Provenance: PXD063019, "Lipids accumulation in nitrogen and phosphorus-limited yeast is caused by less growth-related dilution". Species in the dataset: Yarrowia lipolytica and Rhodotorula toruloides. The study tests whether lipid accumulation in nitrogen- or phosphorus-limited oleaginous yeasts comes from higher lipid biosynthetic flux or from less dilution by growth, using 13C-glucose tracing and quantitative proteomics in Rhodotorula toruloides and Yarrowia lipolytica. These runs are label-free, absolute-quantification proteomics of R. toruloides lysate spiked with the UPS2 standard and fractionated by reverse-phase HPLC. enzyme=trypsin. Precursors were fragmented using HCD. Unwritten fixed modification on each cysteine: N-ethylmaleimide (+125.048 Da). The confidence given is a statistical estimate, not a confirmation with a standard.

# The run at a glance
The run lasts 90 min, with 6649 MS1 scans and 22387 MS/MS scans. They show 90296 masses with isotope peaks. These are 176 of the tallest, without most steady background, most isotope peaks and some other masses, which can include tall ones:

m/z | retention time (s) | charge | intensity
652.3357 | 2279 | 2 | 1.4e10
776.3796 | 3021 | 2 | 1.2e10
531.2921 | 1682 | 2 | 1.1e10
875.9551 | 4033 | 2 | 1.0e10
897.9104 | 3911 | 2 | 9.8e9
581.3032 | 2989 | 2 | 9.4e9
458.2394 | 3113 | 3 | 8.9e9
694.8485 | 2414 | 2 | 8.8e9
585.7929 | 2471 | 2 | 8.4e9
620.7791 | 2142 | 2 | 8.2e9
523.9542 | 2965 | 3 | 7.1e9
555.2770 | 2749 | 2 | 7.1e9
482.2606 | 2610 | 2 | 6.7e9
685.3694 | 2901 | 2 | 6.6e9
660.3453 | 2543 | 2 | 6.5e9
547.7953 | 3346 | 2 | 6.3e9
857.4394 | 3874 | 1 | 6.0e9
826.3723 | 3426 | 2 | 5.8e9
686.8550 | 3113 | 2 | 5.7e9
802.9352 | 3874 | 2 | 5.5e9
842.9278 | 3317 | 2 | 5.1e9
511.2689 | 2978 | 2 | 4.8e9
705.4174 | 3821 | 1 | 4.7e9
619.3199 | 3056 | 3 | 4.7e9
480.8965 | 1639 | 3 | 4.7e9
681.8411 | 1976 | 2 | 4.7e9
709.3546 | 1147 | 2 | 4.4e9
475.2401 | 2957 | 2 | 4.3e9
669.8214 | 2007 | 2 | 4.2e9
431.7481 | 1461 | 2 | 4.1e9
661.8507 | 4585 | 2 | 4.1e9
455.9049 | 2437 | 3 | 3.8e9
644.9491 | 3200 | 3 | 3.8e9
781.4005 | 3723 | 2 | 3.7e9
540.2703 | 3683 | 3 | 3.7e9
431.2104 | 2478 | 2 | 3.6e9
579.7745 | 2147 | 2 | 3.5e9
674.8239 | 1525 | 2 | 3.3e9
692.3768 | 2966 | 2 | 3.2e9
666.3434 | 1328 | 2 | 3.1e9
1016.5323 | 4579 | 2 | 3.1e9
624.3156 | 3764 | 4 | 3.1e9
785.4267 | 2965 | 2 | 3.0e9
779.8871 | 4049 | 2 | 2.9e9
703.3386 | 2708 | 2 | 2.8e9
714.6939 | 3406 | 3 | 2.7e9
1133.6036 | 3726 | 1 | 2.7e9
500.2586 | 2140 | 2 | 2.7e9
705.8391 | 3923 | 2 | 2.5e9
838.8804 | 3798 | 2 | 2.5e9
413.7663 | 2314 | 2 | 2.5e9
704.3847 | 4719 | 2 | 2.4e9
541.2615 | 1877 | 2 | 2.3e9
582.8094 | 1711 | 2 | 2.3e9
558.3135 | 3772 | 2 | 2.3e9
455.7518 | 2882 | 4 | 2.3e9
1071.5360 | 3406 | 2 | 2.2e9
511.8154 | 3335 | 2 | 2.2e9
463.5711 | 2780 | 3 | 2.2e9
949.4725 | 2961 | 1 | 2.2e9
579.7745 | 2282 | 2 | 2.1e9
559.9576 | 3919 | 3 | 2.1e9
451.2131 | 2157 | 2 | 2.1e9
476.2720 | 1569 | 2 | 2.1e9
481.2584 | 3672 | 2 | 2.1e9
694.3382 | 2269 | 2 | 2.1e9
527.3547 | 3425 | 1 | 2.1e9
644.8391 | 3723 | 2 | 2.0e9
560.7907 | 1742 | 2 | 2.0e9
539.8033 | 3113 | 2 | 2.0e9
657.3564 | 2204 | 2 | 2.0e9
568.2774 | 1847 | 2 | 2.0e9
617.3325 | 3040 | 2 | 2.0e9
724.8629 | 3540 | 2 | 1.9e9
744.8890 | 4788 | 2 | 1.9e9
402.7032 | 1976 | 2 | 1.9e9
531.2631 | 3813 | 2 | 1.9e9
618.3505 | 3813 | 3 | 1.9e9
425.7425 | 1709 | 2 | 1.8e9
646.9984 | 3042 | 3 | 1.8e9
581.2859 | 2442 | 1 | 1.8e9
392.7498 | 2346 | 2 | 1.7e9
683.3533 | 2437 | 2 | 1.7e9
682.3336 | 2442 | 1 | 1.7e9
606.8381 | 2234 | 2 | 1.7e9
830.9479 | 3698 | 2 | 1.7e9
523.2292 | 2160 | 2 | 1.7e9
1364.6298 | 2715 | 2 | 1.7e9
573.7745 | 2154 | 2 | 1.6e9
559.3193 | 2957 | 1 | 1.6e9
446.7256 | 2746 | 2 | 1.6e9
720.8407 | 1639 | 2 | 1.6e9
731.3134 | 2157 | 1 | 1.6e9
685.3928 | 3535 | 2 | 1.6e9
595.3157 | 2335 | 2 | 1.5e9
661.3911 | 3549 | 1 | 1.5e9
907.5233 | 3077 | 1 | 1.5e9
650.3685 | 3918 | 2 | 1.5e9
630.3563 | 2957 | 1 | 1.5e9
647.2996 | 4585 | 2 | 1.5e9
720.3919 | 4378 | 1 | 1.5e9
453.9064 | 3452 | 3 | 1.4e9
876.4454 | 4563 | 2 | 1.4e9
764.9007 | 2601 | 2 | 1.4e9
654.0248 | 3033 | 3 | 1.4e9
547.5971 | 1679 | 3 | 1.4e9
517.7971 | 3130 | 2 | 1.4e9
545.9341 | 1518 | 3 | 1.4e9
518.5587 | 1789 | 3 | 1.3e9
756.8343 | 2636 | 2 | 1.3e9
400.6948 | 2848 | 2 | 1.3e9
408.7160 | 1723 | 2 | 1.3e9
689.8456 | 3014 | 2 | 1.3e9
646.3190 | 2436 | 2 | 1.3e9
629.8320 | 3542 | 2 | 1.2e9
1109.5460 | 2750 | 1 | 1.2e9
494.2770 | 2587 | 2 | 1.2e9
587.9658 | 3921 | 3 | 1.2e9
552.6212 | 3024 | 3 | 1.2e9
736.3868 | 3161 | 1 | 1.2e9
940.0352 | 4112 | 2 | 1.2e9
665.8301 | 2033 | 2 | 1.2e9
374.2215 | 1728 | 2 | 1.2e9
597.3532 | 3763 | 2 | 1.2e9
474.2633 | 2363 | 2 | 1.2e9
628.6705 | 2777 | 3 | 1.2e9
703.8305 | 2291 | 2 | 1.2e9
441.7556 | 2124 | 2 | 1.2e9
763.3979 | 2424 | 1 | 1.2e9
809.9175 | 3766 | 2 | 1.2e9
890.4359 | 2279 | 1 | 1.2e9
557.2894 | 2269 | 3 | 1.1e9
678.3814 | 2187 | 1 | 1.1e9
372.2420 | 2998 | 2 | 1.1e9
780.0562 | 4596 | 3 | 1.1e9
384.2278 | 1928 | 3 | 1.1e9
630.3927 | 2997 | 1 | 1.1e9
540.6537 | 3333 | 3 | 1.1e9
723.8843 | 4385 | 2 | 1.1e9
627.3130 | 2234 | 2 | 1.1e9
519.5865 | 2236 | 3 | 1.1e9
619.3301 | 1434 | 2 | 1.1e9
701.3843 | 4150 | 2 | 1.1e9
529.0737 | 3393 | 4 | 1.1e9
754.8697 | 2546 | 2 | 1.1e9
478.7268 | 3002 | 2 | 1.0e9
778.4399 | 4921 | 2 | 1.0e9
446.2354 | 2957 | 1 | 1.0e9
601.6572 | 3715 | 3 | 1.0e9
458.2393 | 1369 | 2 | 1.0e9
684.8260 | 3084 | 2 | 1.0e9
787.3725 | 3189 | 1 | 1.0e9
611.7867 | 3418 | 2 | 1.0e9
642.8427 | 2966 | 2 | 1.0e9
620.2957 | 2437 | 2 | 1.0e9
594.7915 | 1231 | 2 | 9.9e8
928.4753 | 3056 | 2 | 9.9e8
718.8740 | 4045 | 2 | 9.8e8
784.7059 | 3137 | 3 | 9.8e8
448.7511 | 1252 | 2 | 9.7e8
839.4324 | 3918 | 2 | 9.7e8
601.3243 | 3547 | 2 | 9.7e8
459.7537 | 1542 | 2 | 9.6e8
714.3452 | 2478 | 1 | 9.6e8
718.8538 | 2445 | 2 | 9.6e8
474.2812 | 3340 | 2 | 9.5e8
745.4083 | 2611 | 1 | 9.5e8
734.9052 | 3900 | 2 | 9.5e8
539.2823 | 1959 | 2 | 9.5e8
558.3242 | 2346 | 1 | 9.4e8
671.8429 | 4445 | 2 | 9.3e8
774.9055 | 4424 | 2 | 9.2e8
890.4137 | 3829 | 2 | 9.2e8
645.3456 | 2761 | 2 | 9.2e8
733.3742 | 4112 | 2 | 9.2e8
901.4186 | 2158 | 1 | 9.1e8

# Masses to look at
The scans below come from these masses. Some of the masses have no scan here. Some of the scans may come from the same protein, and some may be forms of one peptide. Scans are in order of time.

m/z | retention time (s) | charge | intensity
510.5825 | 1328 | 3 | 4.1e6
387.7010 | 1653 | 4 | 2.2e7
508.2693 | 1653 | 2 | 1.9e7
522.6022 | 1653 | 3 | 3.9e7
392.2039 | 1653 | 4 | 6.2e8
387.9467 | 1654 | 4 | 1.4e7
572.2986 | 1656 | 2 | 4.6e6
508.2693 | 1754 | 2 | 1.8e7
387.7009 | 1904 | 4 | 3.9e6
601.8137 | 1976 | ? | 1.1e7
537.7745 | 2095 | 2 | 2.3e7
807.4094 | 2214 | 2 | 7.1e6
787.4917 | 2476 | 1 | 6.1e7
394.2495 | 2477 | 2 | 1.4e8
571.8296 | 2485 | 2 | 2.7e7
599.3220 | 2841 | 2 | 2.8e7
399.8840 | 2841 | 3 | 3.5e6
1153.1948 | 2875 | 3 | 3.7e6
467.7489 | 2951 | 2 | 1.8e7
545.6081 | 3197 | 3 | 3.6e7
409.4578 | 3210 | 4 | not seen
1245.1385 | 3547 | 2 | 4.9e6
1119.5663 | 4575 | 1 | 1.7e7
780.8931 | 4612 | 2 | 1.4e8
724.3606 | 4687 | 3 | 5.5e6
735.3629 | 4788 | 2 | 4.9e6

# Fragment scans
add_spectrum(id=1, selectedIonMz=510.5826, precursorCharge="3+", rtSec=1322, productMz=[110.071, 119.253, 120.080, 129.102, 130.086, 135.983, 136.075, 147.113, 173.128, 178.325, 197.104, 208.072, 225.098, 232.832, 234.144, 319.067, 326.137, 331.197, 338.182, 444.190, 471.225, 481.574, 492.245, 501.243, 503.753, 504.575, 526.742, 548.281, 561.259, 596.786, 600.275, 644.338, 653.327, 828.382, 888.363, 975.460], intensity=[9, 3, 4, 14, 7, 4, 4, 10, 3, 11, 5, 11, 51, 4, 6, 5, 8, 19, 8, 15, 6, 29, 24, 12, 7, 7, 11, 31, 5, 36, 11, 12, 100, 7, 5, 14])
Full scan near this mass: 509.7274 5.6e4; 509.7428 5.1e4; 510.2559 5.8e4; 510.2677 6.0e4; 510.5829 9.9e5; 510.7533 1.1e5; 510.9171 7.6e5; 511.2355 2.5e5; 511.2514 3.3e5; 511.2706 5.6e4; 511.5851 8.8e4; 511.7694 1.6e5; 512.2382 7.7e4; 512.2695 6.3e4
Fragment assignments: immonium H = 110.071, immonium F = 120.080, y1-H2O = 129.102, y1-NH3 = 130.086, y1 = 147.113, a2 = 197.104, b2 = 225.098, y2 = 234.144, y3 = 331.197, b3 = 338.182, y12³⁺ = 481.574, y8²⁺ = 503.753, p-H2O³⁺ = 504.575, b9²⁺ = 526.742, y9²⁺ = 561.259, y10²⁺ = 596.786, b10²⁺ = 600.275, y11²⁺ = 653.327
Best match: SHIADRDEQFPSK
Probability correct: 0.99
Protein: BY PROTMAP: gi|472580375|gb|EMS18182.1| telomeric DNA binding protein [Rhodosporidium toruloides NP11] gi|647402902|emb|CDR49088.1| RHTO0S23e00386g1_1 [Rhodosporidium toruloides] (FGENESH: predicted gene_5.179, A0A0K3CD09)

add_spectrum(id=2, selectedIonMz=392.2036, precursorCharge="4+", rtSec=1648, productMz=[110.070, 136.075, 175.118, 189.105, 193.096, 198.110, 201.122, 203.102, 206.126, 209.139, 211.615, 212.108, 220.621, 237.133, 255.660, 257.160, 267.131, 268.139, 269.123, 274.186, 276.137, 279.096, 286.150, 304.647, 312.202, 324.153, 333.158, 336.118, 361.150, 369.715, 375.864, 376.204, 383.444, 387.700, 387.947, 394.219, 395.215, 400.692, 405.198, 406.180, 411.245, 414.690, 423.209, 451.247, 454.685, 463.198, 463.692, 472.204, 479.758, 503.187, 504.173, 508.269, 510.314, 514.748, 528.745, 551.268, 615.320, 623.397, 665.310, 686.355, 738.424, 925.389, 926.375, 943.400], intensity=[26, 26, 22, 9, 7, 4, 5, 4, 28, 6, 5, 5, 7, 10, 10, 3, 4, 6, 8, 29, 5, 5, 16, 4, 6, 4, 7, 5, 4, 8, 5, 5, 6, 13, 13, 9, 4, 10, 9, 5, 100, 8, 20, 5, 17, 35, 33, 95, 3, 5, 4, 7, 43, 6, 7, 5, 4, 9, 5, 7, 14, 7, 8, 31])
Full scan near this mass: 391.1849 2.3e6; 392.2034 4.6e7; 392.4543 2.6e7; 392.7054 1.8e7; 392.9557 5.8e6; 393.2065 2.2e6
Fragment assignments: immonium H = 110.070, immonium Y = 136.075, y1 = 175.118, b3-H2O²⁺ = 203.102, y3²⁺ = 206.126, internal-VH-CO = 209.139, b3²⁺ = 212.108, internal-VH = 237.133, y4²⁺ = 255.660, y2-NH3 = 257.160, b4-H2O²⁺ = 267.131, b2-H2O = 268.139, b2-NH3 = 269.123, y2 = 274.186, b4²⁺ = 276.137, internal-YD = 279.096, b2 = 286.150, b5²⁺ = 304.647, y5²⁺ = 312.202, b6-H2O²⁺ = 324.153, b6²⁺ = 333.158, internal-GYD = 336.118, y6²⁺ = 369.715, p-H2O⁴⁺ = 387.700, p-NH3⁴⁺ = 387.947, y3-NH3 = 394.219, a3 = 395.215, b3-H2O = 405.198, b3-NH3 = 406.180, y3 = 411.245, b7²⁺ = 414.690, b3 = 423.209, y7²⁺ = 451.247, b8-H2O²⁺ = 463.198, b8-NH3²⁺ = 463.692, b8²⁺ = 472.204, y8²⁺ = 479.758, y9²⁺ = 508.269, y4 = 510.314, b9²⁺ = 528.745, b4 = 551.268, y5 = 623.397, b6 = 665.310, y6 = 738.424, b8-H2O = 925.389, b8-NH3 = 926.375, b8 = 943.400
Best match: ERHQGGYDIVHVR
Probability correct: 0.99
Protein: 40S ribosomal protein S4 (AAT19DRAFT_8696, A0A2T0AHZ5)

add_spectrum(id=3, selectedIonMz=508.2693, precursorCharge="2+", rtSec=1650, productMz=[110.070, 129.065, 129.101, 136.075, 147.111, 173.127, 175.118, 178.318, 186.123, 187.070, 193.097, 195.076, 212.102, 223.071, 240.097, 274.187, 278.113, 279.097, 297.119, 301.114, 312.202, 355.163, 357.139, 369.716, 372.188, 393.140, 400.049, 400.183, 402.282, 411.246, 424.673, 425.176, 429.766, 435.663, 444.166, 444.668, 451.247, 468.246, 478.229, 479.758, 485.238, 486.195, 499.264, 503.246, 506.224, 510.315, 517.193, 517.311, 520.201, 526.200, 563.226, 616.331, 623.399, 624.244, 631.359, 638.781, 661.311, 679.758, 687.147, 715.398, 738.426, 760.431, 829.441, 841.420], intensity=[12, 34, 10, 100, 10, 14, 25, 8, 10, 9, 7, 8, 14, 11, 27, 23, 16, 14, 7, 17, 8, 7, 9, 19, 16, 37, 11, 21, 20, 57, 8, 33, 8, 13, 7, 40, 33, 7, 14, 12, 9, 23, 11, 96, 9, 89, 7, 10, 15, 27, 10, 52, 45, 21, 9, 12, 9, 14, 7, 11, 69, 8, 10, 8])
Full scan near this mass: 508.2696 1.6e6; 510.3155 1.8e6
Compared with scan 2, this peptide measures about 550.26 Da lighter. The two peak together, so the shorter may have broken off the longer in the ion source. Recurring here: scan 2's y3, y4, y5, y5²⁺, y6, y6²⁺, y7²⁺ and y8²⁺. Shifted by that mass: that scan's b8 to 393.140 (b4 here).
Fragment assignments: immonium H = 110.070, immonium Y = 136.075, y1 = 175.118, y2 = 274.187, b3 = 278.113, internal-YD = 279.097, y5²⁺ = 312.202, y6²⁺ = 369.716, b4 = 393.140, y3 = 411.246, y7²⁺ = 451.247, a5 = 478.229, y8²⁺ = 479.758, p-H2O²⁺ = 499.264, b5 = 506.224, y4 = 510.315, y5 = 623.399, y6 = 738.426, b8 = 841.420
Best match: GGYDIVHVR
Probability correct: 0.99
Protein: 40S ribosomal protein S4 (AAT19DRAFT_8696, A0A2T0AHZ5)

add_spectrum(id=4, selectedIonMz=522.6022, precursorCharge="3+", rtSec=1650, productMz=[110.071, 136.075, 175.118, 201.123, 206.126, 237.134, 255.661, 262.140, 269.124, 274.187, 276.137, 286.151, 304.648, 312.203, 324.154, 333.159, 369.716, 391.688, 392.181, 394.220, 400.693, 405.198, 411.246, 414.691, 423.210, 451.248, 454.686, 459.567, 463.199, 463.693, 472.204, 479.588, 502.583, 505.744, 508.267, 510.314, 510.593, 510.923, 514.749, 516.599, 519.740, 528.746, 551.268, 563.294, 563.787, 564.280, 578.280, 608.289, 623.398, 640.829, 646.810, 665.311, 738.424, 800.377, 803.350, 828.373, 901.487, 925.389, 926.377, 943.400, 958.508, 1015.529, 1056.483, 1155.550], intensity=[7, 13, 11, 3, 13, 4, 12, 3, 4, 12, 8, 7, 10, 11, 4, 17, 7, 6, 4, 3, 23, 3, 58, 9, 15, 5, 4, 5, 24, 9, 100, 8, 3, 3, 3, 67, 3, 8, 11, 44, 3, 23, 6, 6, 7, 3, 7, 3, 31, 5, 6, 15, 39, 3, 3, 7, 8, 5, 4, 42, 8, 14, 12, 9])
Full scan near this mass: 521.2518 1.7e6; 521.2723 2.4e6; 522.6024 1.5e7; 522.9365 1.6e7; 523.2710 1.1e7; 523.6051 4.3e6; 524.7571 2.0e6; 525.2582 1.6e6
Same neutral mass as scan 2, at another charge and at about the same time. Shared peaks include scan 2's y4, y4²⁺, y5, y5²⁺, y6, y6²⁺, y7²⁺ and y9²⁺.
Fragment assignments: immonium H = 110.071, immonium Y = 136.075, y1 = 175.118, y3²⁺ = 206.126, internal-VH = 237.134, y4²⁺ = 255.661, b2-NH3 = 269.124, y2 = 274.187, b4²⁺ = 276.137, b2 = 286.151, b5²⁺ = 304.648, y5²⁺ = 312.203, b6-H2O²⁺ = 324.154, b6²⁺ = 333.159, y6²⁺ = 369.716, internal-YDI = 392.181, y3-NH3 = 394.220, b3-H2O = 405.198, y3 = 411.246, b7²⁺ = 414.691, b3 = 423.210, y7²⁺ = 451.248, b8-H2O²⁺ = 463.199, b8-NH3²⁺ = 463.693, b8²⁺ = 472.204, y12³⁺ = 479.588, y9²⁺ = 508.267, y4 = 510.314, p-H2O³⁺ = 516.599, b9-H2O²⁺ = 519.740, b9²⁺ = 528.746, b4 = 551.268, y10-H2O²⁺ = 563.294, y10-NH3²⁺ = 563.787, b10²⁺ = 578.280, b5 = 608.289, y5 = 623.398, y11²⁺ = 640.829, b11²⁺ = 646.810, b6 = 665.311, y6 = 738.424, a7 = 800.377, b7 = 828.373, y7 = 901.487, b8-H2O = 925.389, b8-NH3 = 926.377, b8 = 943.400, y8 = 958.508, y9 = 1015.529, b9 = 1056.483, b10 = 1155.550
Best match: ERHQGGYDIVHVR
Probability correct: 0.99
Protein: 40S ribosomal protein S4 (AAT19DRAFT_8696, A0A2T0AHZ5)

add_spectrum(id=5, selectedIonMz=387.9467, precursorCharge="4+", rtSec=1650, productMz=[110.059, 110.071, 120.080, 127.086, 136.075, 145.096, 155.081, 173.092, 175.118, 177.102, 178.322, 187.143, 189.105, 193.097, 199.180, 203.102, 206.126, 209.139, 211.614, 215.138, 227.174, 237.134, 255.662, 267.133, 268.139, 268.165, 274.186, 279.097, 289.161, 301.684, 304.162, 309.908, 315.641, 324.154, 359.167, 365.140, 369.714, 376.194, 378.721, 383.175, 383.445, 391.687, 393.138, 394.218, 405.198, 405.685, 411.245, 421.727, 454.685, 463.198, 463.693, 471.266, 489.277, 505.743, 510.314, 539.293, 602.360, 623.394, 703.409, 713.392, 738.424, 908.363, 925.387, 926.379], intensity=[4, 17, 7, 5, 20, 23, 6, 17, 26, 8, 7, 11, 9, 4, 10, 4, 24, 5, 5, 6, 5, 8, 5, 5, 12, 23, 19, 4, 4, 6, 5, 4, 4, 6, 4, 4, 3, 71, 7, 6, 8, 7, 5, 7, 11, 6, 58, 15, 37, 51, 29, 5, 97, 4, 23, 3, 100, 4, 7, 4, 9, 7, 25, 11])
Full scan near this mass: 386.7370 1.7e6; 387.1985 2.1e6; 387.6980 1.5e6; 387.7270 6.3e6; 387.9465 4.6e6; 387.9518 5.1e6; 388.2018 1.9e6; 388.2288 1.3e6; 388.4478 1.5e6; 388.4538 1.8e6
Compared with scan 4, this peptide measures about 17.03 Da lighter. The peaks in common include that scan's y2, y3, y3²⁺, y4, y4²⁺, y5, y6 and y6²⁺. Moved by the same mass, divided by the ion's charge: that scan's b8 to 926.379, b8²⁺ to 463.693.
Fragment assignments: immonium H = 110.071, immonium Y = 136.075, y1 = 175.118, b3-H2O²⁺ = 203.102, y3²⁺ = 206.126, internal-VH-CO = 209.139, internal-VH = 237.134, y4²⁺ = 255.662, b2-H2O = 268.139, y2 = 274.186, internal-YD = 279.097, b6-H2O²⁺ = 315.641, y6²⁺ = 369.714, y10³⁺ = 376.194, p-H2O⁴⁺ = 383.445, internal-GGYD = 393.138, y3-NH3 = 394.218, b3-H2O = 405.198, y3 = 411.245, b8-H2O²⁺ = 454.685, b8²⁺ = 463.693, y4 = 510.314, y5 = 623.394, y6 = 738.424, b8-H2O = 908.363, b8 = 926.379
Best match: ERHQ(-nh3)GGYDIVHVR
Probability correct: 0.70
Protein: 40S ribosomal protein S4 (AAT19DRAFT_8696, A0A2T0AHZ5), if the peptide is right

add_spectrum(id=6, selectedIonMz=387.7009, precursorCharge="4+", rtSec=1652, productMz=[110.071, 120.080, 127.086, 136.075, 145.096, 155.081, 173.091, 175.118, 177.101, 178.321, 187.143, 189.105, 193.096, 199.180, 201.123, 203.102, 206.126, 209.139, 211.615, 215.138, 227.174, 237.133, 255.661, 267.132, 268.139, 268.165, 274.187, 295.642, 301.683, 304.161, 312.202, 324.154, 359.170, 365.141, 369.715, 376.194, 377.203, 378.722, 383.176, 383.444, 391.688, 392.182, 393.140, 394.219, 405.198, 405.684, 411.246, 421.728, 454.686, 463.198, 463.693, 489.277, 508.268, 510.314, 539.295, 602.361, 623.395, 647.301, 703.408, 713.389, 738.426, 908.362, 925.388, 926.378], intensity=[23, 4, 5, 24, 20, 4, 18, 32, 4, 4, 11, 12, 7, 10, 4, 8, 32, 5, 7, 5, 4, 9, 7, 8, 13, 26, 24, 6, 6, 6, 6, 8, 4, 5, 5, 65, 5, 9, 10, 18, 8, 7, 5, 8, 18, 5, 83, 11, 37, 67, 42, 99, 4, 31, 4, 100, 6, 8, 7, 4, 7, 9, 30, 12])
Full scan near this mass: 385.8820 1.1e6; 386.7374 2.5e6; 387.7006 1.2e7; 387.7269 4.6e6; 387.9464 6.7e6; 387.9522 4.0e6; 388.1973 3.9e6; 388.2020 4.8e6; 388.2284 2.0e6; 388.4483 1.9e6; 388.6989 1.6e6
Relative to scan 4, this peptide measures about 18.01 Da lighter. Shared peaks include scan 4's y3²⁺, y4, y4²⁺, y5, y5²⁺, y6, y6²⁺ and y9²⁺. Shifted by that mass, divided by the ion's charge: that scan's b2 to 268.139, b3 to 405.198, b4²⁺ to 267.132, b5²⁺ to 295.642, b6 to 647.301.
Fragment assignments: immonium H = 110.071, immonium Y = 136.075, y1 = 175.118, b3²⁺ = 203.102, y3²⁺ = 206.126, internal-VH-CO = 209.139, internal-VH = 237.133, y4²⁺ = 255.661, b4²⁺ = 267.132, b2 = 268.139, y2 = 274.187, b5²⁺ = 295.642, y5²⁺ = 312.202, b6²⁺ = 324.154, y6²⁺ = 369.715, a3 = 377.203, p-NH3⁴⁺ = 383.444, internal-YDI = 392.182, internal-GGYD = 393.140, y3-NH3 = 394.219, b3 = 405.198, b7²⁺ = 405.684, y3 = 411.246, b8-NH3²⁺ = 454.686, b8²⁺ = 463.198, y9²⁺ = 508.268, y4 = 510.314, y5 = 623.395, b6 = 647.301, y6 = 738.426, b8-NH3 = 908.362, b8 = 925.388
Best match: (pyro)-ERHQGGYDIVHVR
Probability correct: 0.65
Protein: 40S ribosomal protein S4 (AAT19DRAFT_8696, A0A2T0AHZ5), if the peptide is right

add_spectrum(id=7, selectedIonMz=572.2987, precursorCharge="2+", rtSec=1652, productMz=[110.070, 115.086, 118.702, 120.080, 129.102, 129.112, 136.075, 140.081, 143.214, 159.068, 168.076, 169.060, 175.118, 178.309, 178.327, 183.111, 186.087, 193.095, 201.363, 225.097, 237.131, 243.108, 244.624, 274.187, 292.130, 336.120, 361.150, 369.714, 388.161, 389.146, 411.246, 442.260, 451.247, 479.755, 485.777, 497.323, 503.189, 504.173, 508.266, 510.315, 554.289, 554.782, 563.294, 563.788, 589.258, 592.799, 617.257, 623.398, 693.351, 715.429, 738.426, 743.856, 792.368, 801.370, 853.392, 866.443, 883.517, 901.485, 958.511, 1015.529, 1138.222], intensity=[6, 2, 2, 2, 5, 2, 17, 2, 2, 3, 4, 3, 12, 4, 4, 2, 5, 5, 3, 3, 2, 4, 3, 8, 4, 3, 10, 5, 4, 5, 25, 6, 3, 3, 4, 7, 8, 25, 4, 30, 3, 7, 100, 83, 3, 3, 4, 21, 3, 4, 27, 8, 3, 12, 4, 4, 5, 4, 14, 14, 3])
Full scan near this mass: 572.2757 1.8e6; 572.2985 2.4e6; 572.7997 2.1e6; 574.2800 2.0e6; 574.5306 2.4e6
Against scan 3, this peptide measures about 128.06 Da heavier. The peaks in common include that scan's y2, y3, y4, y5, y6, y6²⁺, y7²⁺ and y8²⁺.
Fragment assignments: immonium H = 110.070, immonium R = 129.112, immonium Y = 136.075, b2-H2O = 168.076, b2-NH3 = 169.060, y1 = 175.118, b2 = 186.087, b3-H2O = 225.097, b3 = 243.108, y2 = 274.187, internal-GYD = 336.120, y6²⁺ = 369.714, b4-H2O = 388.161, b4-NH3 = 389.146, y3 = 411.246, y7²⁺ = 451.247, y8²⁺ = 479.755, b5-H2O = 503.189, b5-NH3 = 504.173, y9²⁺ = 508.266, y4 = 510.315, p-H2O²⁺ = 563.294, p-NH3²⁺ = 563.788, b6-NH3 = 617.257, y5 = 623.398, y6 = 738.426, b8-NH3 = 853.392, y7 = 901.485, y8 = 958.511, y9 = 1015.529
Best match: QGGYDIVHVR
Probability correct: 0.99
Protein: 40S ribosomal protein S4 (AAT19DRAFT_8696, A0A2T0AHZ5)

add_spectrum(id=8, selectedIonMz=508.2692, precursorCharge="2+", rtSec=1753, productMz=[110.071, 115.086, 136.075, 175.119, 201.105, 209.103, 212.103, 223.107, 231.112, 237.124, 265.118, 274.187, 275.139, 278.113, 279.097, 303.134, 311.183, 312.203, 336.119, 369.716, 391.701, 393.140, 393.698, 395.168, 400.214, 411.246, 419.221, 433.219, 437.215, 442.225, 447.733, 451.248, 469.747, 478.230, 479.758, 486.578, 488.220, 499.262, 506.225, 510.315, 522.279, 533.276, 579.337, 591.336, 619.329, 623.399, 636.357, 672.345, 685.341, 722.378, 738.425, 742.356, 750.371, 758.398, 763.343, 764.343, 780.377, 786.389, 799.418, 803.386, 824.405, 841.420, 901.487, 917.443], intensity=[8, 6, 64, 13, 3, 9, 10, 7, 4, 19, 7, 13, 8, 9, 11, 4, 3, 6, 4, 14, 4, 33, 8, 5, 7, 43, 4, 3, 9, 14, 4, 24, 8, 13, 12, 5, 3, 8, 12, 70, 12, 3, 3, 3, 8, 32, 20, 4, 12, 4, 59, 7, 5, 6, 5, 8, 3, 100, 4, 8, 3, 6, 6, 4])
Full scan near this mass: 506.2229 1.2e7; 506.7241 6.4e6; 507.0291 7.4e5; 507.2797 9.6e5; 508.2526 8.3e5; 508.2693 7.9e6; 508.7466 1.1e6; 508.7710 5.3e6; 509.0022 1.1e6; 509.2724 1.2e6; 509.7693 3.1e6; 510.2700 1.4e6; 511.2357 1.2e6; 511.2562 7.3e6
Same precursor as scan 3, but 2 min later. The peaks in common include scan 3's y3, y4, y5, y5²⁺, y6, y6²⁺, y7²⁺ and y8²⁺.
Fragment assignments: immonium H = 110.071, immonium Y = 136.075, y1 = 175.119, y2 = 274.187, b3 = 278.113, internal-YD = 279.097, y5²⁺ = 312.203, internal-GYD = 336.119, y6²⁺ = 369.716, b4 = 393.140, y3 = 411.246, y7²⁺ = 451.248, a5 = 478.230, y8²⁺ = 479.758, p-H2O²⁺ = 499.262, b5 = 506.225, y4 = 510.315, y5 = 623.399, y6 = 738.425, b7 = 742.356, b8 = 841.420, y7 = 901.487
Best match: GGYDIVHVR
Probability correct: 0.99
Protein: 40S ribosomal protein S4 (AAT19DRAFT_8696, A0A2T0AHZ5)

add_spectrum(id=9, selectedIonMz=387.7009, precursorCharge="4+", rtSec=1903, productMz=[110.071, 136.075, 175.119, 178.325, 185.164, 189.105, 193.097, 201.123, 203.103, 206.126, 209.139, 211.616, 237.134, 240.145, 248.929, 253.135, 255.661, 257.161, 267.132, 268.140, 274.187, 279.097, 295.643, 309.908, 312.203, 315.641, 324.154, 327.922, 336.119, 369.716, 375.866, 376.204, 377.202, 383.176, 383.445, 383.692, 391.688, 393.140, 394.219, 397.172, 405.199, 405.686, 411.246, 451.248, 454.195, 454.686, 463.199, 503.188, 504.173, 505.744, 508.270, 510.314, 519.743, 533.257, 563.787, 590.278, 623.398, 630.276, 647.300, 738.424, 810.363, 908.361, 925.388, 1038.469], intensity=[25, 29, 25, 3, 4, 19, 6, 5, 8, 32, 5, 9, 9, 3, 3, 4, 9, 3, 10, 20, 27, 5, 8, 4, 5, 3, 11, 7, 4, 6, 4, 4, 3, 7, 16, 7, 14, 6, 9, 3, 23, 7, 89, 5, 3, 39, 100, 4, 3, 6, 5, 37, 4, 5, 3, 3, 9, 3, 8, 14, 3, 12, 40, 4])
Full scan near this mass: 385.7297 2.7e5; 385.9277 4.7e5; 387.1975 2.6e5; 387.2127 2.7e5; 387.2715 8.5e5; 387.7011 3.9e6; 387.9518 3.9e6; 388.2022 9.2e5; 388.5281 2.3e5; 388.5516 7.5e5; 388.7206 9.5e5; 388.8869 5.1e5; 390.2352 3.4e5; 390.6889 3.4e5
Relative to scan 4, the neutral mass is about 18.01 Da lighter. Shared peaks include that scan's y4, y4²⁺, y5, y5²⁺, y6, y6²⁺, y7²⁺ and y9²⁺. Shifted by that mass, divided by the ion's charge: scan 4's b2 to 268.140, b3 to 405.199, b4 to 533.257, b4²⁺ to 267.132, b5 to 590.278.
Fragment assignments: immonium H = 110.071, immonium Y = 136.075, y1 = 175.119, b3²⁺ = 203.103, y3²⁺ = 206.126, internal-VH-CO = 209.139, internal-VH = 237.134, a2 = 240.145, y4²⁺ = 255.661, y2-NH3 = 257.161, b4²⁺ = 267.132, b2 = 268.140, y2 = 274.187, internal-YD = 279.097, b5²⁺ = 295.643, y5²⁺ = 312.203, b6-NH3²⁺ = 315.641, b6²⁺ = 324.154, internal-GYD = 336.119, y6²⁺ = 369.716, a3 = 377.202, p-NH3⁴⁺ = 383.445, p-NH3⁴⁺+i = 383.692, internal-GGYD = 393.140, y3-NH3 = 394.219, b7-NH3²⁺ = 397.172, b3 = 405.199, b7²⁺ = 405.686, y3 = 411.246, y7²⁺ = 451.248, b8-H2O²⁺ = 454.195, b8-NH3²⁺ = 454.686, b8²⁺ = 463.199, y9²⁺ = 508.270, y4 = 510.314, b9²⁺ = 519.743, b4 = 533.257, y10-NH3²⁺ = 563.787, b5 = 590.278, y5 = 623.398, b6-NH3 = 630.276, b6 = 647.300, y6 = 738.424, b7 = 810.363, b8-NH3 = 908.361, b8 = 925.388, b9 = 1038.469
Best match: (pyro)-ERHQGGYDIVHVR
Probability correct: 0.75
Protein: 40S ribosomal protein S4 (AAT19DRAFT_8696, A0A2T0AHZ5), if the peptide is right

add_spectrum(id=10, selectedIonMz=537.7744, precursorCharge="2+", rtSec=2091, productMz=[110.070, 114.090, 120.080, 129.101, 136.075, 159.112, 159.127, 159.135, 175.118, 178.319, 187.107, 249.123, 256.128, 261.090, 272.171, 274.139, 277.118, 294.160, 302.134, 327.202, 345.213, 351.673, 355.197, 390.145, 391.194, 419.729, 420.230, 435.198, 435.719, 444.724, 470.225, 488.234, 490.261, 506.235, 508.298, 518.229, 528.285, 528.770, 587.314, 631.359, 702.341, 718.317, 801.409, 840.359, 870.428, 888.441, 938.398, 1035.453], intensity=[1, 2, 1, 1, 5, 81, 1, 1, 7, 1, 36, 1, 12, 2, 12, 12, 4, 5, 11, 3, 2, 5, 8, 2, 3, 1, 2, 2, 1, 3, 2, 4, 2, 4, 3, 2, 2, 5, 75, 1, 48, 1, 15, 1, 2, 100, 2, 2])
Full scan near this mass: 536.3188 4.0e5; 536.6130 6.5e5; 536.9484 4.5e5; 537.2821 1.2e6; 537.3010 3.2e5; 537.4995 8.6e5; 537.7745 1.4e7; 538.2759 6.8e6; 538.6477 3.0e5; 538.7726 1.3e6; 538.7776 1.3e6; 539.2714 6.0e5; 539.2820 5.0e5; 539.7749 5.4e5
Fragment assignments: a2 = 159.112, y1 = 175.118, b2 = 187.107, b3-H2O = 256.128, b3 = 274.139, y5²⁺ = 294.160, internal-SVD = 302.134, y6²⁺ = 351.673, b4-H2O = 355.197, y3 = 391.194, y8-H2O²⁺ = 435.719, y8²⁺ = 444.724, b5-H2O = 470.225, b5 = 488.234, y4 = 490.261, p-H2O²⁺ = 528.770, y5 = 587.314, y6 = 702.341, y7 = 801.409, y8-H2O = 870.428, y8 = 888.441
Best match: SVSVDPVTDR
Probability correct: 0.99
Protein: DNA damage-binding protein CMR1 (FGENESH: predicted gene_7.409, A0A0K3CGR6)

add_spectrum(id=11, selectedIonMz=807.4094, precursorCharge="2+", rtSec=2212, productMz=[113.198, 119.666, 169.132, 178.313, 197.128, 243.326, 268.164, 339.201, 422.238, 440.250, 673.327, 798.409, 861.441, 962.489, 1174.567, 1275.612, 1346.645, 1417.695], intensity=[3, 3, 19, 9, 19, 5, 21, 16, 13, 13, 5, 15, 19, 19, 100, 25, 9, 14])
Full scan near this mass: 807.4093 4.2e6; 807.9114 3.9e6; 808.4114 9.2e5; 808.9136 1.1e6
Fragment assignments: a2 = 169.132, b2 = 197.128, b3 = 268.164, b4 = 339.201, b5-H2O = 422.238, b5 = 440.250, p-H2O²⁺ = 798.409, y9 = 861.441, y10 = 962.489, y12 = 1174.567, y13 = 1275.612, y14 = 1346.645, y15 = 1417.695
Best match: PVAATPDTPSGSSLSAR
Probability correct: 0.90
Protein: BY PROTMAP: gi|472580375|gb|EMS18182.1| telomeric DNA binding protein [Rhodosporidium toruloides NP11] gi|647402902|emb|CDR49088.1| RHTO0S23e00386g1_1 [Rhodosporidium toruloides] (FGENESH: predicted gene_5.179, A0A0K3CD09)

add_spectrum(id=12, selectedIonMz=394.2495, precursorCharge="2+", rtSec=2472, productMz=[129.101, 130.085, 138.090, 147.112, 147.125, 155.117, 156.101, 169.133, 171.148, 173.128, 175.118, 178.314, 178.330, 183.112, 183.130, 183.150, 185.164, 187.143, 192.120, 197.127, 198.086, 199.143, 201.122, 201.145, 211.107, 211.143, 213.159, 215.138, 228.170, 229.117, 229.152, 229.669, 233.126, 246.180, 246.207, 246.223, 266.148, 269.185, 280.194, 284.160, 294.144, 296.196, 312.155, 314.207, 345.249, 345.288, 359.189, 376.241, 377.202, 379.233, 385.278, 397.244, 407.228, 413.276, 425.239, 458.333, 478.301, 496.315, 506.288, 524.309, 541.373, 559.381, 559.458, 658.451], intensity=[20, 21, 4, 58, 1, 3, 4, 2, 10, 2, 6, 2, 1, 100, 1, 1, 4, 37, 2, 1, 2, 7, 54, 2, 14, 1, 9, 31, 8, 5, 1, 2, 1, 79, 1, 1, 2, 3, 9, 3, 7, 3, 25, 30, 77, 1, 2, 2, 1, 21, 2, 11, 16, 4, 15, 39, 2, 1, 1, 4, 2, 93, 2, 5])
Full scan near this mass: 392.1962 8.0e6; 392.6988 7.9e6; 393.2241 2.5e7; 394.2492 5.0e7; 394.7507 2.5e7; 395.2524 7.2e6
Fragment assignments: y1-H2O = 129.101, y1-NH3 = 130.085, y1 = 147.112, internal-VV-CO = 171.148, internal-LV-CO = 185.164, internal-TL-CO = 187.143, internal-TL-H2O = 197.127, internal-VV = 199.143, a2 = 201.122, b2-H2O = 211.107, internal-LV = 213.159, internal-TL = 215.138, y2-H2O = 228.170, b2 = 229.117, y2-NH3 = 229.152, y4²⁺ = 229.669, y2 = 246.180, y5²⁺ = 280.194, internal-VTL-H2O = 296.196, b3-H2O = 312.155, internal-VTL = 314.207, y3 = 345.249, internal-VTLV = 413.276, b4-H2O = 425.239, y4 = 458.333, b5-H2O = 524.309, y5-H2O = 541.373, y5 = 559.381, y6 = 658.451
Best match: EVTLVVK
Probability correct: 0.98
Protein: 40S ribosomal protein S4 (AAT19DRAFT_8696, A0A2T0AHZ5)

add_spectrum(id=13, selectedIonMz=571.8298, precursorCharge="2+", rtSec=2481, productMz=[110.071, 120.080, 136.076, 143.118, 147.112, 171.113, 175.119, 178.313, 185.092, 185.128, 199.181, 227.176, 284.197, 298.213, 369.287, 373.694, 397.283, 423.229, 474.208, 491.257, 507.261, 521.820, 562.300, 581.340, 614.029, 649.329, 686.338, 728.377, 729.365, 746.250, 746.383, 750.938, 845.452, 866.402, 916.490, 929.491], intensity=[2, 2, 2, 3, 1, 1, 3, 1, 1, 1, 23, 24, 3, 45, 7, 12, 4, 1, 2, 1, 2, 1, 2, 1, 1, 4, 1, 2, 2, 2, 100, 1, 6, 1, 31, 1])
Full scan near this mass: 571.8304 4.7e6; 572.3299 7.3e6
Fragment assignments: internal-AV-CO = 143.118, internal-AV = 171.113, y1 = 175.119, internal-PS = 185.092, internal-IA = 185.128, a2 = 199.181, b2 = 227.176, internal-IAV = 284.197, b3 = 298.213, a4 = 369.287, y8²⁺ = 373.694, b4 = 397.283, y9²⁺ = 423.229, y5 = 491.257, y6 = 562.300, y7 = 649.329, y8-H2O = 728.377, y8 = 746.383, y9 = 845.452, y10 = 916.490
Best match: IIAVPSASSAAR
Probability correct: 0.99
Protein: DNA damage-binding protein CMR1 (FGENESH: predicted gene_7.409, A0A0K3CGR6)

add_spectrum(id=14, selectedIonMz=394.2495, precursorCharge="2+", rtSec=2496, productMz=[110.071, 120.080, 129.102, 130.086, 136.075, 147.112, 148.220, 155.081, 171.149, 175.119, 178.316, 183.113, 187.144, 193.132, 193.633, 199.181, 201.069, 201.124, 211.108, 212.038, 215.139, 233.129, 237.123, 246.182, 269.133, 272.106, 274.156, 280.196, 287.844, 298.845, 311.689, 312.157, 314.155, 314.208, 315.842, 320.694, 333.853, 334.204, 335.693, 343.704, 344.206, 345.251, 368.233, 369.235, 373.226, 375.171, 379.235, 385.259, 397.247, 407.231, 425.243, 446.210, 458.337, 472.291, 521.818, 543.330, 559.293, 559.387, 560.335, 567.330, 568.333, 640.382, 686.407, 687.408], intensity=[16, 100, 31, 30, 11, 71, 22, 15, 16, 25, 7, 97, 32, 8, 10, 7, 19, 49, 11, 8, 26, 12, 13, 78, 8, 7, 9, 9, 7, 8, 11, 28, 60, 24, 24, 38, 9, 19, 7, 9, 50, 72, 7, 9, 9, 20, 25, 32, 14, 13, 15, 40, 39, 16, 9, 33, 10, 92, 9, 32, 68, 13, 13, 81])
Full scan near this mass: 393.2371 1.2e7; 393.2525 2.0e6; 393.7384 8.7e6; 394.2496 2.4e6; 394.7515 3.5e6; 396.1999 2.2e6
The same precursor as scan 12 and at about the same time. The peaks in common include scan 12's y1, y2, y3, y4, y5 and y5²⁺.
Fragment assignments: y1-H2O = 129.102, y1-NH3 = 130.086, y1 = 147.112, a2 = 201.124, b2-H2O = 211.108, y2 = 246.182, y5²⁺ = 280.196, b3-H2O = 312.157, internal-VTL = 314.208, y3 = 345.251, b4-H2O = 425.243, y4 = 458.337, y5 = 559.387
Best match: EVTLVVK
Probability correct: 0.90
Protein: 40S ribosomal protein S4 (AAT19DRAFT_8696, A0A2T0AHZ5)

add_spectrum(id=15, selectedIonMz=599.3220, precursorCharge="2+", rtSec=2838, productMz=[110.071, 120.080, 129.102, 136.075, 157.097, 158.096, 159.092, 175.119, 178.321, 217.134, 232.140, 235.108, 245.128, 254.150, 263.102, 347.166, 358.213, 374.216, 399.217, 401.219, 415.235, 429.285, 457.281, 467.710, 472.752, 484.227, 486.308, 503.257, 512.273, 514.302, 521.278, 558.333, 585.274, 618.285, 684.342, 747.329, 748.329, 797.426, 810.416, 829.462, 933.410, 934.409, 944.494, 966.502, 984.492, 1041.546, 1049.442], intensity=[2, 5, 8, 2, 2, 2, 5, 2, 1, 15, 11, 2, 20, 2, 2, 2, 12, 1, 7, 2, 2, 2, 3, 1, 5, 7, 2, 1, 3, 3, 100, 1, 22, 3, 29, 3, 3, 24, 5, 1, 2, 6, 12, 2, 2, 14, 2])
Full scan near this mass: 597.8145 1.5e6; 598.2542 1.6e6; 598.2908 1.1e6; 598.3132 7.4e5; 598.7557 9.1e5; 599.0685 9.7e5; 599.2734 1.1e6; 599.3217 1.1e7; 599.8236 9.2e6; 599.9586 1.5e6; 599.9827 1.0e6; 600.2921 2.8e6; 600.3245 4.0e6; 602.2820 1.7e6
Fragment assignments: immonium H = 110.071, immonium F = 120.080, a2 = 129.102, b2 = 157.097, y1 = 175.119, internal-PF-CO = 217.134, y2 = 232.140, internal-PF = 245.128, b3 = 254.150, y3 = 347.166, internal-PFI = 358.213, y7²⁺ = 399.217, b4 = 401.219, internal-VPFI = 457.281, y8²⁺ = 472.752, y4 = 484.227, a5 = 486.308, b10-H2O²⁺ = 503.257, b5 = 514.302, y9²⁺ = 521.278, internal-PFIVT = 558.333, y5 = 585.274, y6 = 684.342, y7 = 797.426, y8 = 944.494, b9 = 966.502, y9 = 1041.546
Best match: GVPFIVTHDGR
Probability correct: 0.99
Protein: 40S ribosomal protein S4 (AAT19DRAFT_8696, A0A2T0AHZ5)
Likely interfering peptide: FDWEDEAQR (2+, m/z 598.25): b2 = 263.102, y3 = 374.216, y5 = 618.285, y6 = 747.329, y7 = 933.410

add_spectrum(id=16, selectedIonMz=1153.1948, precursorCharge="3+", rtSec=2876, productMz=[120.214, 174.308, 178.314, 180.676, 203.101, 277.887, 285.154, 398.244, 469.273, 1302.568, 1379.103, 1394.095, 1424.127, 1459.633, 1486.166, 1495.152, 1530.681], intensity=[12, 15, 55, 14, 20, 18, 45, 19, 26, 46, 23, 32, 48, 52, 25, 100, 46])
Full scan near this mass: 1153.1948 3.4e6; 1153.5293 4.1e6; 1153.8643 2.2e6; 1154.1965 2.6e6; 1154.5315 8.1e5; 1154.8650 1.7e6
Fragment assignments: y2 = 203.101, b3 = 285.154, b4 = 398.244, b5 = 469.273, y27²⁺ = 1302.568, y29²⁺ = 1424.127, y30²⁺ = 1459.633, y31-H2O²⁺ = 1486.166, y31²⁺ = 1495.152, y32²⁺ = 1530.681
Best match: VGQLAAANEGYESAGHEGDISSATANSSSAHAITPS
Probability correct: 0.60
Protein: choline-phosphate cytidylyltransferase (FGENESH: predicted gene_13.90, A0A0K3CL76), if the peptide is right

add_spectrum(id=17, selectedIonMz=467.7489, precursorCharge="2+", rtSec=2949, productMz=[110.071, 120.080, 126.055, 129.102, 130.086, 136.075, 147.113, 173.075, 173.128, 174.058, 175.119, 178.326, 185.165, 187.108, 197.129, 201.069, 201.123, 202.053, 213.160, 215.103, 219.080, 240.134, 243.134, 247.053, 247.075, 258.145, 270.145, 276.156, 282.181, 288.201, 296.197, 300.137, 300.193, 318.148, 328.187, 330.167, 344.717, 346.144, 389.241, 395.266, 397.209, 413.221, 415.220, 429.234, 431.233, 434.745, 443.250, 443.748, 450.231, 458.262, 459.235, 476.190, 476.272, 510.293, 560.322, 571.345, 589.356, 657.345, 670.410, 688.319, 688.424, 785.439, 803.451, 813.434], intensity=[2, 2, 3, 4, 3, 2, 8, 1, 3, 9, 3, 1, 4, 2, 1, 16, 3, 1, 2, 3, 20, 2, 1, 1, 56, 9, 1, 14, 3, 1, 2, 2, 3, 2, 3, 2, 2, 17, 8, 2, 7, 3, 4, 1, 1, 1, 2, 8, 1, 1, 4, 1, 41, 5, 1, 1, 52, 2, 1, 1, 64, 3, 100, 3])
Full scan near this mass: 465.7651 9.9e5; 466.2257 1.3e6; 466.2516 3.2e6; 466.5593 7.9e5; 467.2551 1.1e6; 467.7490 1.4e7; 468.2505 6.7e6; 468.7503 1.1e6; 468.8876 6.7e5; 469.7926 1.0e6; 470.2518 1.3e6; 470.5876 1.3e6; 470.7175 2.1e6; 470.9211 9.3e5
Fragment assignments: y1-H2O = 129.102, y1-NH3 = 130.086, y1 = 147.113, internal-IS-CO = 173.128, internal-VI-CO = 185.165, internal-DV-CO = 187.108, internal-IS = 201.123, internal-VI = 213.160, internal-DV = 215.103, a2 = 219.080, internal-IE = 243.134, b2 = 247.075, y2-H2O = 258.145, y2 = 276.156, internal-VIS-H2O = 282.181, internal-VIS = 300.193, a3 = 318.148, internal-DVI = 328.187, internal-SIE = 330.167, y6²⁺ = 344.717, b3 = 346.144, y3 = 389.241, internal-DVIS = 415.220, internal-ISIE = 443.250, y4-H2O = 458.262, y4 = 476.272, y5-H2O = 571.345, y5 = 589.356, y6-H2O = 670.410, y6 = 688.424, y7-H2O = 785.439, y7 = 803.451
Best match: MDVISIEK
Probability correct: 0.99
Protein: 40S ribosomal protein S4 (AAT19DRAFT_8696, A0A2T0AHZ5)

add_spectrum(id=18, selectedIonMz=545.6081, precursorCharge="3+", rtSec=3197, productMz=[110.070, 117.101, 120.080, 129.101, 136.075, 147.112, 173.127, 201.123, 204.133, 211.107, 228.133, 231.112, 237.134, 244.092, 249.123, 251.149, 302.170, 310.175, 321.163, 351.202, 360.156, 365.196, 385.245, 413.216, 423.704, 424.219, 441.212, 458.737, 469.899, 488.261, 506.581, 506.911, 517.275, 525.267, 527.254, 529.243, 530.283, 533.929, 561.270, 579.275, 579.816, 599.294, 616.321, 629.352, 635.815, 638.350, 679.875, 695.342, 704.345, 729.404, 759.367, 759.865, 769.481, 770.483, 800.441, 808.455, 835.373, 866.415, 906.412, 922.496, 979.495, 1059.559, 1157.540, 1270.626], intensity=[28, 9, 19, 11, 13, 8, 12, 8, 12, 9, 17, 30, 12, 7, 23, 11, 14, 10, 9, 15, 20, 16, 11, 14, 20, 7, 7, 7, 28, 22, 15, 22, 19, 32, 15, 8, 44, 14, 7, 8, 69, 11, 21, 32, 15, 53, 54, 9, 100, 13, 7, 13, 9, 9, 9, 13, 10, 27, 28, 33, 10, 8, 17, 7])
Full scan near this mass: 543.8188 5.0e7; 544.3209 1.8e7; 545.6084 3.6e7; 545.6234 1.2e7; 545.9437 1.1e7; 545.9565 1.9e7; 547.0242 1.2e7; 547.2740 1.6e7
Fragment assignments: immonium H = 110.070, immonium F = 120.080, y1-H2O = 129.101, y1 = 147.112, y2 = 204.133, b2-NH3 = 211.107, b2 = 228.133, y3 = 351.202, b3 = 365.196, y11³⁺ = 469.899, y4 = 488.261, y9²⁺ = 579.275, y5-NH3 = 599.294, y5 = 616.321, y10²⁺ = 635.815, y11-H2O²⁺ = 695.342, y11²⁺ = 704.345, y6 = 729.404, y12-H2O²⁺ = 759.367, y12-NH3²⁺ = 759.865, y7 = 800.441, b6 = 835.373, b7 = 906.412, y9 = 1157.540, y10 = 1270.626
Best match: VQHLCEALQHFGK
Probability correct: 0.99
Protein: HPt domain-containing protein (Rt10032_c13g5084, A0A511KL20)

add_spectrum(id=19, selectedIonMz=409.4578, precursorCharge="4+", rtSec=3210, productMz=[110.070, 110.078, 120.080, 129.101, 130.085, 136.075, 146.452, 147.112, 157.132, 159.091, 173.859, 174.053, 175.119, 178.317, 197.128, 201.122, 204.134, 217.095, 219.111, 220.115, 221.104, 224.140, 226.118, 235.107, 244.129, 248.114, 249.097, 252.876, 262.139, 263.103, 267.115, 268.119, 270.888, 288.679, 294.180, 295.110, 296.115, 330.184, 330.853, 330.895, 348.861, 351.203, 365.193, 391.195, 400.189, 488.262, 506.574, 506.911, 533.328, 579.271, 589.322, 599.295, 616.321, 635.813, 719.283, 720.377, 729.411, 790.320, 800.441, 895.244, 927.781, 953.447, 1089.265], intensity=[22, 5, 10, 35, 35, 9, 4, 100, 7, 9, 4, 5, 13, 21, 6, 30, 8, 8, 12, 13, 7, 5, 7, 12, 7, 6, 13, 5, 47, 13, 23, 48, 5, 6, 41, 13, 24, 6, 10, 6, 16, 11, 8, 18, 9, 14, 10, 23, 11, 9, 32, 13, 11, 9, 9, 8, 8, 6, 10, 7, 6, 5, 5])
The same neutral mass as scan 18, in a different charge state and at about the same time. Shared peaks include that scan's y2, y3, y4, y5, y6, y7, y9²⁺ and y10²⁺.
Fragment assignments: immonium H = 110.070, immonium F = 120.080, y1-H2O = 129.101, y1-NH3 = 130.085, y1 = 147.112, y2 = 204.134, y3 = 351.203, b3 = 365.193, y4 = 488.262, y9²⁺ = 579.271, y5-NH3 = 599.295, y5 = 616.321, y10²⁺ = 635.813, y6 = 729.411, y7 = 800.441
Best match: VQHLCEALQHFGK
Probability correct: 0.99
Protein: HPt domain-containing protein (Rt10032_c13g5084, A0A511KL20)

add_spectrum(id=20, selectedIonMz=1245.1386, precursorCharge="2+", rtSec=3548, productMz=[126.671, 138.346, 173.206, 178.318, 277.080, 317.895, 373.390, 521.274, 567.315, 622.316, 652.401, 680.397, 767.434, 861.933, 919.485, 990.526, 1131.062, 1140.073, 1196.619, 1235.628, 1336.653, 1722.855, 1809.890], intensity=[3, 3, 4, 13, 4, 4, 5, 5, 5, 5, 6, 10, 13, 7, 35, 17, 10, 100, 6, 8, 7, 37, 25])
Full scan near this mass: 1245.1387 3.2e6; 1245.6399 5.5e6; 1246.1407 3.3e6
Fragment assignments: y5 = 521.274, b6 = 567.315, y6 = 622.316, a7 = 652.401, b7 = 680.397, b8 = 767.434, y18²⁺ = 861.933, y9 = 919.485, y10 = 990.526, y24-H2O²⁺ = 1131.062, y24²⁺ = 1140.073, y25²⁺ = 1196.619, y13 = 1235.628, y18 = 1722.855, y19 = 1809.890
Best match: PLPTTGISPTSTTSSAAPSLTASTSR
Probability correct: 0.90
Protein: BY PROTMAP: gi|342319657|gb|EGU11604.1| Asparagine synthase [Rhodotorula glutinis ATCC 204091] (FGENESH: predicted gene_6.255, A0A0K3CFX4)

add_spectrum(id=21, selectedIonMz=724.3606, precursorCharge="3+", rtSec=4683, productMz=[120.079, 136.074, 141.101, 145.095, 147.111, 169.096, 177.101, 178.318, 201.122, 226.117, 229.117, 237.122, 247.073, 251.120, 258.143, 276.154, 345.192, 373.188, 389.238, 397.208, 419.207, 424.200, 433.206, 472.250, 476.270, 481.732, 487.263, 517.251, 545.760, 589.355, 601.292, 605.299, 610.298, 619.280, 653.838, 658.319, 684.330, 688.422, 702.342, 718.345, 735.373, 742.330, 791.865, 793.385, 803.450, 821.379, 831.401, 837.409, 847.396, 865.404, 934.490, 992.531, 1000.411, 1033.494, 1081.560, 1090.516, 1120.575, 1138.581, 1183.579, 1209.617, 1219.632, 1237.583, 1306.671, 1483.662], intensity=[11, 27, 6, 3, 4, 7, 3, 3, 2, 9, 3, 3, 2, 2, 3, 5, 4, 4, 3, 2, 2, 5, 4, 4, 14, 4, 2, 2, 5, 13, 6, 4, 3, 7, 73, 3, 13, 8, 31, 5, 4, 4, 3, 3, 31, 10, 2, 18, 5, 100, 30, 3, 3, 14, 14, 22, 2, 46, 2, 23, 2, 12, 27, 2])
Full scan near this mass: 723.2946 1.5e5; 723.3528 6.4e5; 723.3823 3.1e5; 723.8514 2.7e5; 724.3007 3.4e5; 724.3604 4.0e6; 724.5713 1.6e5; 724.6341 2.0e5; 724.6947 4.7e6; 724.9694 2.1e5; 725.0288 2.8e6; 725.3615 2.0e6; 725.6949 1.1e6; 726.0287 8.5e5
Relative to scan 17, the neutral mass is about 1236.58 Da heavier. Shared peaks include scan 17's y1, y2, y3, y4, y5, y6 and y7. Moved by the same mass: that scan's b2 to 1483.662 (b13 here).
Fragment assignments: b2-NH3²⁺ = 120.079, immonium Y = 136.074, internal-PA-CO = 141.101, y1 = 147.111, internal-PA = 169.096, internal-IS = 201.122, internal-PAG = 226.117, internal-MD = 247.073, y2-H2O = 258.143, y2 = 276.154, internal-PAGF = 373.188, y3 = 389.238, b7-H2O²⁺ = 424.200, b7²⁺ = 433.206, b4 = 472.250, y4 = 476.270, b8²⁺ = 481.732, b9²⁺ = 517.251, b10²⁺ = 545.760, y5 = 589.355, b5 = 601.292, y12²⁺ = 653.838, b6-H2O = 684.330, y6 = 688.422, b6 = 702.342, y13²⁺ = 735.373, b13²⁺ = 742.330, b14²⁺ = 791.865, y7 = 803.450, a7 = 837.409, b7-H2O = 847.396, b7 = 865.404, y8 = 934.490, b9 = 1033.494, y9 = 1081.560, b10 = 1090.516, y10-H2O = 1120.575, y10 = 1138.581, y11 = 1209.617, b11 = 1237.583, y12 = 1306.671, b13 = 1483.662
Best match: VRTDETYPAGFMDVISIEK
Probability correct: 0.99
Protein: 40S ribosomal protein S4 (AAT19DRAFT_8696, A0A2T0AHZ5)

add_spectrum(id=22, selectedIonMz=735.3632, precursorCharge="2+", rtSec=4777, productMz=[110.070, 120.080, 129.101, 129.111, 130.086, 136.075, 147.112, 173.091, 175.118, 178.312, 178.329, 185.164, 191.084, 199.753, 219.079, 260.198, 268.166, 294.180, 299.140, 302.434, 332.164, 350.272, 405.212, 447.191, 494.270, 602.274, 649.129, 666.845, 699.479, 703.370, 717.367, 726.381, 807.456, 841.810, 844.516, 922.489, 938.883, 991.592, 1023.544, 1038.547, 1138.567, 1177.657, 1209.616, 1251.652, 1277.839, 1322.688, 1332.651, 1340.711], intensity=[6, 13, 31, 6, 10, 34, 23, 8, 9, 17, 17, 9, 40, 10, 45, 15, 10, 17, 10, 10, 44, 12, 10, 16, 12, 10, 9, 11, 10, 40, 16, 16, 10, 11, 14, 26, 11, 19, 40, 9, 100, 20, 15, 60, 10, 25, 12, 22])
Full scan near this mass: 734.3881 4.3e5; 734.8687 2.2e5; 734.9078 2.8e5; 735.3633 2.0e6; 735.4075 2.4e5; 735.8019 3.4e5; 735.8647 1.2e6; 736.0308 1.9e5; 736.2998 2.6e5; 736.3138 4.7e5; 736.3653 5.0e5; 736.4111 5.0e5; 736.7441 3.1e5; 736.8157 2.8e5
Fragment assignments: immonium F = 120.080, y1-H2O = 129.101, y1-NH3 = 130.086, y1 = 147.112, a2 = 191.084, b2 = 219.079, b3-CH4SO = 268.166, y2 = 294.180, b3 = 332.164, y3-H2O = 405.212, b4 = 447.191, y4 = 494.270, y7 = 807.456, y8 = 922.489, y9 = 1023.544, y10 = 1138.567, y11 = 1251.652, y12 = 1322.688
Best match: M(ox)ALDTDSLLAEFK
Probability correct: 0.99
Protein: a variant or close relative of DNA damage-binding protein CMR1 (FGENESH: predicted gene_7.409, A0A0K3CGR6)

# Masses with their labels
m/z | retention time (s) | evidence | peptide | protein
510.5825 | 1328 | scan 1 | SHIADRDEQFPSK | BY PROTMAP: gi|472580375|gb|EMS18182.1| telomeric DNA binding protein [Rhodosporidium toruloides NP11] gi|647402902|emb|CDR49088.1| RHTO0S23e00386g1_1 [Rhodosporidium toruloides] (A0A0K3CD09)
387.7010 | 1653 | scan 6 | (pyro)-ERHQGGYDIVHVR (uncertain) | 40S ribosomal protein S4 (A0A2T0AHZ5), if the peptide is right
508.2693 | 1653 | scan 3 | GGYDIVHVR | 40S ribosomal protein S4 (A0A2T0AHZ5)
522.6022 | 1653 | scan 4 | ERHQGGYDIVHVR | 40S ribosomal protein S4 (A0A2T0AHZ5)
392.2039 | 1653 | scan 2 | ERHQGGYDIVHVR | 40S ribosomal protein S4 (A0A2T0AHZ5)
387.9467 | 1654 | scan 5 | ERHQ(-nh3)GGYDIVHVR (uncertain) | 40S ribosomal protein S4 (A0A2T0AHZ5), if the peptide is right
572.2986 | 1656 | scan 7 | QGGYDIVHVR | 40S ribosomal protein S4 (A0A2T0AHZ5)
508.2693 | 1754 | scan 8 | GGYDIVHVR | 40S ribosomal protein S4 (A0A2T0AHZ5)
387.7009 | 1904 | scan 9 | (pyro)-ERHQGGYDIVHVR (uncertain) | 40S ribosomal protein S4 (A0A2T0AHZ5), if the peptide is right
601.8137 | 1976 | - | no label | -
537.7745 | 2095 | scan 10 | SVSVDPVTDR | DNA damage-binding protein CMR1 (A0A0K3CGR6)
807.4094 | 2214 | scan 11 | PVAATPDTPSGSSLSAR | BY PROTMAP: gi|472580375|gb|EMS18182.1| telomeric DNA binding protein [Rhodosporidium toruloides NP11] gi|647402902|emb|CDR49088.1| RHTO0S23e00386g1_1 [Rhodosporidium toruloides] (A0A0K3CD09)
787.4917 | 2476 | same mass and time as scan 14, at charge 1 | EVTLVVK | 40S ribosomal protein S4 (A0A2T0AHZ5)
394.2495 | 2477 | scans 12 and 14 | EVTLVVK | 40S ribosomal protein S4 (A0A2T0AHZ5)
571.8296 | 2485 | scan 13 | IIAVPSASSAAR | DNA damage-binding protein CMR1 (A0A0K3CGR6)
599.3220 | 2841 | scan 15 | GVPFIVTHDGR | 40S ribosomal protein S4 (A0A2T0AHZ5)
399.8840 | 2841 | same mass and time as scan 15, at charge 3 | GVPFIVTHDGR | 40S ribosomal protein S4 (A0A2T0AHZ5)
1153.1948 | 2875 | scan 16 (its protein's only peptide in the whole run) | VGQLAAANEGYESAGHEGDISSATANSSSAHAITPS (uncertain) | choline-phosphate cytidylyltransferase (A0A0K3CL76), if the peptide is right (rests on one peptide)
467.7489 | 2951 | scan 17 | MDVISIEK | 40S ribosomal protein S4 (A0A2T0AHZ5)
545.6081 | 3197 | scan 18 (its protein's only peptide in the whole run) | VQHLCEALQHFGK | HPt domain-containing protein (A0A511KL20) (rests on one peptide)
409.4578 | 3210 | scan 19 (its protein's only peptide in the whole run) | VQHLCEALQHFGK | HPt domain-containing protein (A0A511KL20) (rests on one peptide)
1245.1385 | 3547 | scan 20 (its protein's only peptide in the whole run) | PLPTTGISPTSTTSSAAPSLTASTSR | BY PROTMAP: gi|342319657|gb|EGU11604.1| Asparagine synthase [Rhodotorula glutinis ATCC 204091] (A0A0K3CFX4) (rests on one peptide)
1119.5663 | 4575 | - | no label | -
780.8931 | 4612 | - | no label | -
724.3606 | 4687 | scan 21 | VRTDETYPAGFMDVISIEK | 40S ribosomal protein S4 (A0A2T0AHZ5)
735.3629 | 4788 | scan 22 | M(ox)ALDTDSLLAEFK | a variant or close relative of DNA damage-binding protein CMR1 (A0A0K3CGR6)

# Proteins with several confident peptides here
- Scans 1 and 11: 2 peptides of BY PROTMAP: gi|472580375|gb|EMS18182.1| telomeric DNA binding protein [Rhodosporidium toruloides NP11] gi|647402902|emb|CDR49088.1| RHTO0S23e00386g1_1 [Rhodosporidium toruloides] (FGENESH: predicted gene_5.179, A0A0K3CD09). These scans cover residues 2-18 and 798-810 of its 1089 residues.
- Scans 2, 3, 4, 7, 8, 12, 14, 15, 17 and 21: 7 peptides of 40S ribosomal protein S4 (AAT19DRAFT_8696, A0A2T0AHZ5). These scans cover residues 60-66, 76-94, 135-145 and 199-211 of its 264 residues. Scans 5, 6 and 9 may belong here too.
- Scans 10, 13 and 22: 3 peptides of DNA damage-binding protein CMR1 (FGENESH: predicted gene_7.409, A0A0K3CGR6) or of its close relatives.